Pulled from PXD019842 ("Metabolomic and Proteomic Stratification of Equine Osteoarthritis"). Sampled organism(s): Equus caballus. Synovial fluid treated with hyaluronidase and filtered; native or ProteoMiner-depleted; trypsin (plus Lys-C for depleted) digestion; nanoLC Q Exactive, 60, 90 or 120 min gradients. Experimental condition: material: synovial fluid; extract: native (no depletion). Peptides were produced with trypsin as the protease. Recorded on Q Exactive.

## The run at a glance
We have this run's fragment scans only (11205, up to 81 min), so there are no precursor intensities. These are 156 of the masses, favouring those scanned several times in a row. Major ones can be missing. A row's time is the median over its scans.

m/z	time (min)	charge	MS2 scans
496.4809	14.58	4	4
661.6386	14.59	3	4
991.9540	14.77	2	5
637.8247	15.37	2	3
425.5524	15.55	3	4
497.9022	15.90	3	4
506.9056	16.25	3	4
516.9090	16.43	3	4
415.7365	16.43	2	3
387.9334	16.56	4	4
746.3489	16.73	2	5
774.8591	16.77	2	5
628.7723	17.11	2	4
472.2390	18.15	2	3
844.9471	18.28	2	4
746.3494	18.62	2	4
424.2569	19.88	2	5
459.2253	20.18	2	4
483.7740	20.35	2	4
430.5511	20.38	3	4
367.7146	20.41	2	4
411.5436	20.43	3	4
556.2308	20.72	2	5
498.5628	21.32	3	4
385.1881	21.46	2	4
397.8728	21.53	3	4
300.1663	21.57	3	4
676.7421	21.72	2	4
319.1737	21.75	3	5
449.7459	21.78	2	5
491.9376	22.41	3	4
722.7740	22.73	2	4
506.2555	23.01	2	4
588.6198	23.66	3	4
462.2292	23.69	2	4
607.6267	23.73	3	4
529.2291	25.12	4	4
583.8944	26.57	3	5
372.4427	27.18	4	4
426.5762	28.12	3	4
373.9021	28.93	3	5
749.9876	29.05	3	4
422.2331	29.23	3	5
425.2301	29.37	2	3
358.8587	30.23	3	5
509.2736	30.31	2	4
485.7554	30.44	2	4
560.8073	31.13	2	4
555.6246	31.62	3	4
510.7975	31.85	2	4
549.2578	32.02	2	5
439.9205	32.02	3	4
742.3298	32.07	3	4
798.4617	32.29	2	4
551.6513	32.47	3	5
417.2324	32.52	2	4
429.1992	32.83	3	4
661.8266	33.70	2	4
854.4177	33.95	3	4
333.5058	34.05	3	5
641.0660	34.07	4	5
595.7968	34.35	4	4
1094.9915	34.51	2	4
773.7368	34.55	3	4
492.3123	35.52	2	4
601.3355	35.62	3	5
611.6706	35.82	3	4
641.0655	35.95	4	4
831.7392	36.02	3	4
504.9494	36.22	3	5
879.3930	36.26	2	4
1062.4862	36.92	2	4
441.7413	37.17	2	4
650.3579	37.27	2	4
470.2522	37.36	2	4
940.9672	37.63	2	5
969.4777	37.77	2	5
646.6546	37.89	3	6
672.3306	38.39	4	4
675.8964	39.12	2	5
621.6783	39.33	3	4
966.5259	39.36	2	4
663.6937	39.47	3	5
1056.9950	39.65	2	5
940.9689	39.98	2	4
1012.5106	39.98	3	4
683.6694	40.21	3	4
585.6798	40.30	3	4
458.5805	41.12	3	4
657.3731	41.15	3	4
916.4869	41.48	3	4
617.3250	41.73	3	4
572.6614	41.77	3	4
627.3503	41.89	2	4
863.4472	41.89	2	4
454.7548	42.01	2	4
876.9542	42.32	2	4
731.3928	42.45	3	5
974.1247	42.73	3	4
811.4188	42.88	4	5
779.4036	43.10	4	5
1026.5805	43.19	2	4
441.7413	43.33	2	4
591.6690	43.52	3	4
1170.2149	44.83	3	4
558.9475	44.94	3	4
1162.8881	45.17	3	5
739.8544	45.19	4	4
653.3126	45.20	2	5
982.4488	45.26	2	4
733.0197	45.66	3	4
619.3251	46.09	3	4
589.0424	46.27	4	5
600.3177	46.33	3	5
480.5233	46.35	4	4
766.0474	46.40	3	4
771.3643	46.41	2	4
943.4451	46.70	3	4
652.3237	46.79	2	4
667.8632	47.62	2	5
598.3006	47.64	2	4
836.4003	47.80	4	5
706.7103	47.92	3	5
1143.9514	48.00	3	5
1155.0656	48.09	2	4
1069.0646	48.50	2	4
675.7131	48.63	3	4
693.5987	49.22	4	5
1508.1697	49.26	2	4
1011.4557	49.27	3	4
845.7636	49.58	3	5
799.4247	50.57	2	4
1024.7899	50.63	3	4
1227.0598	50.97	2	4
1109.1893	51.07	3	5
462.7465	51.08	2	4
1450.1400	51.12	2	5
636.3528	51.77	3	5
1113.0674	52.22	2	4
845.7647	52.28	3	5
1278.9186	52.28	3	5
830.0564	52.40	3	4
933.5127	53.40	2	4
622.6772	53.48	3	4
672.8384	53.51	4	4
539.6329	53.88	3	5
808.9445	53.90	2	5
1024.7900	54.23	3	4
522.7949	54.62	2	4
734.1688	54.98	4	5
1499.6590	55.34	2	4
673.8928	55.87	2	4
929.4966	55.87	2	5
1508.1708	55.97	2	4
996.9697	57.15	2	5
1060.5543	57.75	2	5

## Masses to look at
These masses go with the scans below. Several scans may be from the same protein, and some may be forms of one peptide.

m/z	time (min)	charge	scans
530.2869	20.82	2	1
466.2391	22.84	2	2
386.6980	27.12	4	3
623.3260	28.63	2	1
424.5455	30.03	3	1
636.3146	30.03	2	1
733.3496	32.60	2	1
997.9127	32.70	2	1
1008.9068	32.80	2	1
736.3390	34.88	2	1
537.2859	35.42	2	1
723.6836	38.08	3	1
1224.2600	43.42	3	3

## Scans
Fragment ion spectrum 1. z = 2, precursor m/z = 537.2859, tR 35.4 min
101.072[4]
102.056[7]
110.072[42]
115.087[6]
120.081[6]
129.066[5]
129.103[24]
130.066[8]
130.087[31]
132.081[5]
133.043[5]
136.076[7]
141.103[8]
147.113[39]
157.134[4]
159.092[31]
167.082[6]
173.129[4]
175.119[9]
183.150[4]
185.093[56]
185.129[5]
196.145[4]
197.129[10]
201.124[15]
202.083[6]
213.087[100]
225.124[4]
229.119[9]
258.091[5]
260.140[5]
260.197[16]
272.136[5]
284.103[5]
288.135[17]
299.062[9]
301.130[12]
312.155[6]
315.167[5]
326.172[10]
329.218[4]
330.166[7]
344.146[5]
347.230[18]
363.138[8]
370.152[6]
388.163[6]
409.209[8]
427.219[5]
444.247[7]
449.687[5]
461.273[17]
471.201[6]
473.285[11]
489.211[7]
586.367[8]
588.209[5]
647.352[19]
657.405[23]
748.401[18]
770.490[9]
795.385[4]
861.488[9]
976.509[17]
Ion assignments:
129.10 y1-18
130.09 y1-17
147.11 y1
159.09 Imm-W
173.13 internal SL-28
185.09 a2
201.12 internal SL
202.08 internal NS
213.09 b2
229.12 internal DL
260.14 internal TW-28
260.20 y2
288.14 internal TW
301.13 internal WN
312.16 internal DLT-18
315.17 internal NSL
326.17 b3
329.22 y3-18
330.17 internal DLT
347.23 y3
370.15 internal WNS-18
388.16 internal WNS
409.21 b4-18
427.22 b4
444.25 y4-17
461.27 y4
489.21 internal TWNS
647.35 y5
748.40 y6
861.49 y7
976.51 y8
Assignment: PDLTWNSLK (0.99)

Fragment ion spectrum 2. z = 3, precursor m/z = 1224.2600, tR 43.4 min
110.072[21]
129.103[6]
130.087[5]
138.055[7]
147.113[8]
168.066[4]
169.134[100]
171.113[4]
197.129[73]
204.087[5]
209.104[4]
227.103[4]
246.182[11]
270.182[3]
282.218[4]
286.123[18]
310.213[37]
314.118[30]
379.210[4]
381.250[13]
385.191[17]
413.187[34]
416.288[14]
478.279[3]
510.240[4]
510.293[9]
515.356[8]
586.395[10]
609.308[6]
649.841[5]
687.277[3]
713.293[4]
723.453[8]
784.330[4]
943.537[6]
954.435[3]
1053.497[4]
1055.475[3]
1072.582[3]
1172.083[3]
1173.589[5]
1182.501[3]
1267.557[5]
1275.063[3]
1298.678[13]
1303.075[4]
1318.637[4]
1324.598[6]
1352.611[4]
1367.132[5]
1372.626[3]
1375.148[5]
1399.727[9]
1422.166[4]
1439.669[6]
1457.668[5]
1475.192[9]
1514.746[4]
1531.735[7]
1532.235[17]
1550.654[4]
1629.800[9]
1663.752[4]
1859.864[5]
Ion assignments:
110.07 Imm-H
129.10 y1-18
130.09 y1-17
147.11 y1
246.18 y2
270.18 internal GLV
286.12 a3
310.21 internal LVP
314.12 b3
379.21 internal HAVA
381.25 internal PVLA
385.19 a4
413.19 b4
416.29 y4
510.24 b5
510.29 internal PVLAE
515.36 y5
586.40 y6
609.31 b6
649.84 y12(2+)
713.29 internal PEEGYH
723.45 y7
943.54 y9
1072.58 y10
1172.08 y22(2+)
1298.68 y12
1375.15 y25(2+)
1399.73 y13
1439.67 y26(2+)
1475.19 y27(2+)
1514.75 y14
1531.74 y28(2+)
1532.24 y28(2+) isotope
1629.80 y30(2+)
1663.75 b31(2+)
Assignment: C(+39.99)GLVPVLAENYETRPGSAC(+57.02)VDTPEEGYHAVAVVK (0.70); else another sequence or form (0.30)

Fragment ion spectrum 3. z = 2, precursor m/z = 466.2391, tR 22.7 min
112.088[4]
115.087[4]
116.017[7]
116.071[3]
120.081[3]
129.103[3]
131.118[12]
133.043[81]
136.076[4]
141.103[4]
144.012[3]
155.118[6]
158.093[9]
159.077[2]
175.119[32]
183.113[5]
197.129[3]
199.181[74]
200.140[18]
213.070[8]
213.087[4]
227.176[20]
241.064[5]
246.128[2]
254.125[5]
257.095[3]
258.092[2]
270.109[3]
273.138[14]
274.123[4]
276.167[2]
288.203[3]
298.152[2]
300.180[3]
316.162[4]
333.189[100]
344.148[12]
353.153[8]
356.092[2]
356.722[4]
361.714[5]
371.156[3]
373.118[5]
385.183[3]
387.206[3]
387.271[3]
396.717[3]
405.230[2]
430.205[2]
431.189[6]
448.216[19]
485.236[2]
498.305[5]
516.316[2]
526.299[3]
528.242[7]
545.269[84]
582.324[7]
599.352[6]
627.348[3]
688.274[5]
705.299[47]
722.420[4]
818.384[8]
Ion assignments:
112.09 Imm-R-17
133.04 Imm-C(cam)
158.09 y1-17
159.08 internal GT
175.12 y1
199.18 a2
213.09 internal PD
227.18 b2
246.13 internal LC(+57.02)-28
258.09 internal C(+57.02)P
270.11 internal PDG
273.14 y5(2+)
274.12 internal LC(+57.02)
276.17 y2
316.16 y3-17
333.19 y3
344.15 y6-18(2+)
353.15 y6(2+)
371.16 internal PDGT
373.12 internal C(+57.02)PD
387.21 b3
430.21 y4-18
431.19 y4-17
448.22 y4
528.24 y5-17
545.27 y5
688.27 y6-17
705.30 y6
818.38 y7
Assignment: LLC(+57.02)PDGTR (0.99)

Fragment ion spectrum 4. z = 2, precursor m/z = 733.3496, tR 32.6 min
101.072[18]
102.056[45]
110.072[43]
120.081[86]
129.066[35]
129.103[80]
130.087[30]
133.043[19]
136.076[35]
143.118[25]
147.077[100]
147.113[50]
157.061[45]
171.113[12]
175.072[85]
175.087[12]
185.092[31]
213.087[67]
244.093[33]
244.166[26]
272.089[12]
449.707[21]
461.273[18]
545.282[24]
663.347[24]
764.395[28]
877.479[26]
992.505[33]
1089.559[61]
Ion assignments:
129.10 y1-18
130.09 y1-17
147.08 a2
147.11 y1
157.06 b2-18
175.07 b2
185.09 internal DP-28
213.09 internal DP
244.09 b3-18
461.27 y4
545.28 y9(2+)
663.35 y5
764.40 y6
877.48 y7
992.51 y8
1089.56 y9
Assignment: SSSDPDLTW(+15.99)NSLK (0.90)

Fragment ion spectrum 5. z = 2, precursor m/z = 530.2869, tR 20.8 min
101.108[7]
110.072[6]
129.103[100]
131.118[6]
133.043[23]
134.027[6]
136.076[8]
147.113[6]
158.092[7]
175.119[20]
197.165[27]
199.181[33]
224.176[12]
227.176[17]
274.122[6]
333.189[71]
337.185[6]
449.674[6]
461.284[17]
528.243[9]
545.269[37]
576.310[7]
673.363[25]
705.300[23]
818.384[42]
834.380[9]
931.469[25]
Compared with scan 3, the neutral mass is about 128.10 Da heavier. The peaks in common include that scan's y1, y3, y5, y6 and y7.
Ion assignments:
101.11 a1
133.04 Imm-C(cam)
158.09 y1-17
175.12 y1
199.18 internal LL-28
224.18 b2-18
227.18 internal LL
274.12 internal LC(+57.02)
333.19 y3
528.24 y5-17
545.27 y5
705.30 y6
818.38 y7
931.47 y8
Assignment: KLLC(+57.02)PDGTR (0.99)

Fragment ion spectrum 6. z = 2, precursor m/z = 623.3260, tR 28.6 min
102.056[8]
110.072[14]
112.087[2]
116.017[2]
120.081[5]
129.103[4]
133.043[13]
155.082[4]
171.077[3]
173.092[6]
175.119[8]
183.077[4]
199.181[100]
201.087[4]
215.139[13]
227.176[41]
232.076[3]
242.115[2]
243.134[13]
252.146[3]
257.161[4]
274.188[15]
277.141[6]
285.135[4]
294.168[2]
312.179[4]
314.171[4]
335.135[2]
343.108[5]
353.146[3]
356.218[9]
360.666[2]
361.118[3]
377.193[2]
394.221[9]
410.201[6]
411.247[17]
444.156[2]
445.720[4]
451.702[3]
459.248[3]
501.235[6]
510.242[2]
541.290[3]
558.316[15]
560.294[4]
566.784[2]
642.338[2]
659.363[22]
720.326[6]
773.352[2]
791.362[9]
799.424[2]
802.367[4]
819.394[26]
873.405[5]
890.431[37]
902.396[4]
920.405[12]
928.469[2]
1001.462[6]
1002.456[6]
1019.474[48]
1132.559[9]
Ion assignments:
102.06 Imm-E
110.07 Imm-H
112.09 Imm-R-17
120.08 Imm-F
133.04 Imm-C(cam)
173.09 internal EA-28
183.08 internal EA-18
199.18 a2
201.09 internal EA
215.14 internal LE-28
227.18 b2
232.08 internal AC(+57.02)
243.13 internal LE
257.16 y2-17
274.19 y2
285.14 internal FH
294.17 internal HR
314.17 internal LEA
343.11 internal EAC(+57.02)-18
356.22 b3
361.12 internal EAC(+57.02)
394.22 y3-17
410.20 y6(2+)
411.25 y3
445.72 y7(2+)
501.24 y8-18(2+)
510.24 y8(2+)
541.29 y4-17
558.32 y4
566.78 y9(2+)
642.34 y5-17
659.36 y5
802.37 y6-17
819.39 y6
873.41 y7-17
890.43 y7
1001.46 y8-18
1002.46 y8-17
1019.47 y8
1132.56 y9
Assignment: LLEAC(+57.02)TFHRV (0.99)

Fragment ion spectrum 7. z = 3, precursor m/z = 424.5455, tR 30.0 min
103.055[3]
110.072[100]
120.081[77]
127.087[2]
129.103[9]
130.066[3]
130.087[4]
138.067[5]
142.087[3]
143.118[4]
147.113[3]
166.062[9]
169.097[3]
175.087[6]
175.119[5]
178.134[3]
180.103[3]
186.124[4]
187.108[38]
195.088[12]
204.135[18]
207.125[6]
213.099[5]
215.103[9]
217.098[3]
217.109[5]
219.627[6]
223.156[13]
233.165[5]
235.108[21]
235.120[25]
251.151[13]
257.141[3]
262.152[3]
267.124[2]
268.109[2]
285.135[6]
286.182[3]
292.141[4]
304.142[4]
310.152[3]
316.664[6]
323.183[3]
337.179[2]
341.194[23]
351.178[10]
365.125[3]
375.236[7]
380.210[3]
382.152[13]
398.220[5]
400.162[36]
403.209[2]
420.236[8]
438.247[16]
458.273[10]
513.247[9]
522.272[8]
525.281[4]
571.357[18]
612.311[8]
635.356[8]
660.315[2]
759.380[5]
Ion assignments:
110.07 Imm-H
120.08 Imm-F
129.10 y1-18
130.09 y1-17
147.11 y1
186.12 y2-18
187.11 y2-17
195.09 internal HG
204.14 y2
207.13 internal PH-28
219.63 y4(2+)
223.16 internal HL-28
235.11 a2
235.12 internal PH
251.15 internal HL
257.14 internal FH-28
285.14 internal FH
292.14 internal PHG
323.18 y3-18
337.18 y9(3+)
341.19 y3
382.15 b3-18
398.22 internal FHL
400.16 b3
420.24 y4-18
438.25 y4
513.25 b4
525.28 y5
612.31 y6
660.32 b5
759.38 y7
Assignment: DFHLFSSPHGK (0.99)

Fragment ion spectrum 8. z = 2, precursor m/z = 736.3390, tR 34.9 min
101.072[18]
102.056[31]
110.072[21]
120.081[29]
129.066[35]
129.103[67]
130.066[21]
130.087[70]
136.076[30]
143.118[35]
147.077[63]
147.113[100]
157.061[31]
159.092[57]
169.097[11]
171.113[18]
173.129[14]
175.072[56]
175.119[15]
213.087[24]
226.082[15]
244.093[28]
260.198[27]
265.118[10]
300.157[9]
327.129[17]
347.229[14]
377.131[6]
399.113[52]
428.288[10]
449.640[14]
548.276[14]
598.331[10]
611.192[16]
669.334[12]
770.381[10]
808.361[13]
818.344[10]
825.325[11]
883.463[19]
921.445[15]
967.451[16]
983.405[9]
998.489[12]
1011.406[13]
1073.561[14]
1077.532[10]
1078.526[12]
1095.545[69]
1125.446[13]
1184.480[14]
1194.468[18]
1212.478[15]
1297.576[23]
Compared with scan 4, this peptide measures about 5.98 Da heavier. The peaks in common include scan 4's b2 and y1. Moved by the same mass, divided by the ion's charge: scan 4's y8 to 998.49, y9 to 1095.55, y9(2+) to 548.28.
Ion assignments:
129.10 y1-18
130.09 y1-17
147.08 a2
147.11 y1
157.06 b2-18
159.09 Imm-W
175.07 b2
213.09 internal DP
244.09 b3-18
260.20 y2
347.23 y3
377.13 b4
548.28 y9(2+)
611.19 b6
825.33 b8
983.41 a9
998.49 y8
1011.41 b9
1077.53 y9-18
1078.53 y9-17
1095.55 y9
1125.45 b10
1184.48 a11
1194.47 b11-18
1212.48 b11
Assignment: SSSDPDLTWNSLK + a sodium ion in place of a proton (+21.982 Da) (site open) (0.90)

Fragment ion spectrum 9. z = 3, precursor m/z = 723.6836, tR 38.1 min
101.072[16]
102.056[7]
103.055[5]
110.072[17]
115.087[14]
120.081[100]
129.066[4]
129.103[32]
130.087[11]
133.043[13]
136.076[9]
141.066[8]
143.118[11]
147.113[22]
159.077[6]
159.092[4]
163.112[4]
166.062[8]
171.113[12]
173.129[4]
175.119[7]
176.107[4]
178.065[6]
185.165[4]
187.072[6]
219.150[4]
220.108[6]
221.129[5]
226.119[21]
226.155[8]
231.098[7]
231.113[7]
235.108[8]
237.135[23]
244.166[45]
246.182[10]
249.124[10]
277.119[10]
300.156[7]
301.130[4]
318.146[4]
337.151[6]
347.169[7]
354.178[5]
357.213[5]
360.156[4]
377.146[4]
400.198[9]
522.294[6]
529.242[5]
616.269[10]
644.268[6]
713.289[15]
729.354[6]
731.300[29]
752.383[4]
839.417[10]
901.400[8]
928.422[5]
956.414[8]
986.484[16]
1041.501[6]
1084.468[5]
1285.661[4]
Ion assignments:
101.07 Imm-Q
102.06 Imm-E
110.07 Imm-H
120.08 Imm-F
129.10 y1-18
130.09 y1-17
136.08 Imm-Y
147.11 y1
226.12 internal PQ
231.10 internal TE
235.11 internal FS
237.14 b2
246.18 y2
249.12 internal EF-28
277.12 internal EF
301.13 internal HY
354.18 internal PQQ
357.21 y3-18
400.20 b3
522.29 y4
529.24 b4
616.27 a5
644.27 b5
713.29 b6-18
731.30 b6
752.38 y6
839.42 y7
928.42 a8
956.41 b8
986.48 y8
1084.47 b9
Assignment: VHYEDSPQQVFSTEFEVK (0.90)

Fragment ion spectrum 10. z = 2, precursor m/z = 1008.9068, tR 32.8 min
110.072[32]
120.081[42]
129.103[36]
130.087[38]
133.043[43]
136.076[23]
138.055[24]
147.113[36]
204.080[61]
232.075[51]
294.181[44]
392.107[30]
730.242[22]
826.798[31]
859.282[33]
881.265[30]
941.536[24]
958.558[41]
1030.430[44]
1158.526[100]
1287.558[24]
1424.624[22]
Ion assignments:
110.07 Imm-H
120.08 Imm-F
129.10 y1-18
130.09 y1-17
133.04 a1
136.08 Imm-Y
147.11 y1
204.08 a2
232.08 b2
294.18 y2
392.11 b3
730.24 b6
826.80 b14(2+)
881.27 b7
1287.56 y11
1424.62 y12
Assignment: C(+57.02)AC(+57.02)SNHEPYFGYSGAFK, carrying a sodium ion in place of a proton (+21.982 Da) at an undetermined site (0.90)

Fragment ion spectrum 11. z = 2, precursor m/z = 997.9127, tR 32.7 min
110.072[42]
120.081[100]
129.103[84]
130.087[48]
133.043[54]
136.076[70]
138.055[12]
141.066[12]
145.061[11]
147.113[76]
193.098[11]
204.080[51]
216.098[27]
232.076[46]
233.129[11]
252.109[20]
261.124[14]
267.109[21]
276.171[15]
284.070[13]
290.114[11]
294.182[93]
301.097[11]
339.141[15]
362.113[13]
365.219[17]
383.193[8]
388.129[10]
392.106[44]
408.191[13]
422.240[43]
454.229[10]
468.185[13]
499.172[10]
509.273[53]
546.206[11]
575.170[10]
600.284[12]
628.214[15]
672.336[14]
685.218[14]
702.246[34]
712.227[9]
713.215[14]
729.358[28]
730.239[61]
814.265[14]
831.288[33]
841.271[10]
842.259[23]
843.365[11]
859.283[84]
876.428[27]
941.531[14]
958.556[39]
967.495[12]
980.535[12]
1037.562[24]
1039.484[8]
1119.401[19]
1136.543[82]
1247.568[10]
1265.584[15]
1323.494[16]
Against scan 10, this peptide measures about 21.99 Da lighter. Shared peaks include scan 10's b2, b3, b6, y1 and y2. Shifted by that mass: scan 10's b7 to 859.28, y11 to 1265.58.
Ion assignments:
110.07 Imm-H
120.08 Imm-F
129.10 y1-18
130.09 y1-17
133.04 a1
136.08 Imm-Y
145.06 internal SG
147.11 y1
204.08 a2
216.10 internal SGA
232.08 b2
233.13 internal PY-28
252.11 internal NH
261.12 internal PY
267.11 internal HE
276.17 y2-18
294.18 y2
339.14 internal SNH
362.11 internal C(+57.02)SN
365.22 y3
392.11 b3
408.19 internal PYF
422.24 y4
468.19 internal SNHE
499.17 internal C(+57.02)SNH
509.27 y5
575.17 b5-18
672.34 y6
702.25 a6
712.23 b6-18
713.22 b6-17
729.36 y7
730.24 b6
831.29 a7
841.27 b7-18
842.26 b7-17
859.28 b7
876.43 y8
1039.48 y9
1119.40 b9
1136.54 y10
1247.57 y11-18
1265.58 y11
1323.49 b11
Assignment: C(+57.02)AC(+57.02)SNHEPYFGYSGAFK (0.99)

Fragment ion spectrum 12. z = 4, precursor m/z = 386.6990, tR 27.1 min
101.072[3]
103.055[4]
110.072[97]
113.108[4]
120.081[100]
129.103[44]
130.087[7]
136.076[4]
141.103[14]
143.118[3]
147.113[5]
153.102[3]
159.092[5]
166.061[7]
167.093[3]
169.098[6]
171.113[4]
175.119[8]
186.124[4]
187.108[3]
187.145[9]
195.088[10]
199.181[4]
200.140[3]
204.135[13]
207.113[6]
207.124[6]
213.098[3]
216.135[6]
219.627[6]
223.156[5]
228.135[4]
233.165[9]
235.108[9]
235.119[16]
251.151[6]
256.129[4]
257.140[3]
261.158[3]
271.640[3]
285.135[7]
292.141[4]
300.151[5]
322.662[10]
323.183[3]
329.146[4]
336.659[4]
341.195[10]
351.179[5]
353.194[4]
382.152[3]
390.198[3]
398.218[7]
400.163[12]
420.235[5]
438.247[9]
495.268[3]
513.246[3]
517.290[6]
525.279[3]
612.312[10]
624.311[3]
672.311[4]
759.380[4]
Ion assignments:
110.07 Imm-H
120.08 Imm-F
129.10 y1-18
130.09 y1-17
147.11 y1
167.09 internal HG-28
186.12 y2-18
187.11 y2-17
195.09 internal HG
204.14 y2
207.11 internal FS-28
207.12 internal PH-28
216.14 b2
219.63 y4(2+)
235.11 internal FS
235.12 internal PH
292.14 internal PHG
323.18 y3-18
336.66 b5(2+)
341.20 y3
420.24 y4-18
438.25 y4
525.28 y5
612.31 y6
672.31 b5
759.38 y7
Assignment: SKDFH(+57.02)LFSSPHGK (0.35); else (+57.02)-SKDFHLFSSPHGK (0.25); else SKD(+57.02)FHLFSSPHGK (0.10); else another sequence or form (0.30)

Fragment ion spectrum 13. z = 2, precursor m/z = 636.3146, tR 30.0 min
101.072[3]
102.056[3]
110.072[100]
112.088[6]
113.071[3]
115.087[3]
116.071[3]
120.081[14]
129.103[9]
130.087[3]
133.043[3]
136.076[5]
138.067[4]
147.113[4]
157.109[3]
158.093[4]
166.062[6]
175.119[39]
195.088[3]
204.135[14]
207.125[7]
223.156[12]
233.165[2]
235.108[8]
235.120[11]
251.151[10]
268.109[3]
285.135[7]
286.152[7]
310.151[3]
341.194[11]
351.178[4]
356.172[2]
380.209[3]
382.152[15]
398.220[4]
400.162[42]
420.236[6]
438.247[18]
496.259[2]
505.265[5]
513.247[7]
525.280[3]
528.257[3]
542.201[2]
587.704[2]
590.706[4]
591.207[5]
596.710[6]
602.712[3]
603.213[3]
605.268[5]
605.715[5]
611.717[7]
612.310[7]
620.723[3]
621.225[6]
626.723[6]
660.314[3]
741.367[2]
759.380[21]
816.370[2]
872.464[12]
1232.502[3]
Same neutral mass as scan 7, at another charge and at about the same time. Shared peaks include scan 7's b5, y1, y2, y3, y4, y5, y6 and y7.
Ion assignments:
110.07 Imm-H
120.08 Imm-F
129.10 y1-18
130.09 y1-17
147.11 y1
195.09 internal HG
204.14 y2
207.13 internal PH-28
223.16 internal HL-28
235.11 a2
235.12 internal PH
251.15 internal HL
285.14 internal FH
341.19 y3
382.15 b3-18
398.22 internal FHL
400.16 b3
420.24 y4-18
438.25 y4
496.26 y9-18(2+)
505.27 y9(2+)
513.25 b4
525.28 y5
612.31 y6
660.31 b5
741.37 y7-18
759.38 y7
816.37 b7-18
872.46 y8
Assignment: DFHLFSSPHGK (0.99)

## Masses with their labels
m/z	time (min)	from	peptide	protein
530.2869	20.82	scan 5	KLLC(+57.02)PDGTR	TF
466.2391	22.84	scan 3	LLC(+57.02)PDGTR	TF
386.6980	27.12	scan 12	SKDFH(+57.02)LFSSPHGK (only a guess)	TF, if the peptide is right
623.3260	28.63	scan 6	LLEAC(+57.02)TFHRV	TF
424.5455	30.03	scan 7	DFHLFSSPHGK	TF
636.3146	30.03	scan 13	DFHLFSSPHGK	TF
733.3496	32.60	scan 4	SSSDPDLTW(+15.99)NSLK	TF
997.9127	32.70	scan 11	C(+57.02)AC(+57.02)SNHEPYFGYSGAFK	TF
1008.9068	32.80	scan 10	C(+57.02)AC(+57.02)SNHEPYFGYSGAFK + a sodium ion in place of a proton (+21.982 Da) (site open)	TF
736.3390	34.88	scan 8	SSSDPDLTWNSLK with a sodium ion in place of a proton (+21.982 Da) (unlocalised)	TF
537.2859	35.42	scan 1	PDLTWNSLK	TF
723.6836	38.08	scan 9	VHYEDSPQQVFSTEFEVK	a variant or close relative of Complement C3 (A0A9L0RG95)
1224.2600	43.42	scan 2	C(+39.99)GLVPVLAENYETRPGSAC(+57.02)VDTPEEGYHAVAVVK (uncertain)	a variant or close relative of TF, if the peptide is right

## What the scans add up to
- Scans 1, 3, 4, 5, 6, 7, 8, 10, 11 and 13: 7 peptides of Serotransferrin (TF, P27425). These scans cover residues 198-214, 302-312, 457-469, 587-595 and 697-706 of its 706 residues. Scans 2 and 12 may belong here too.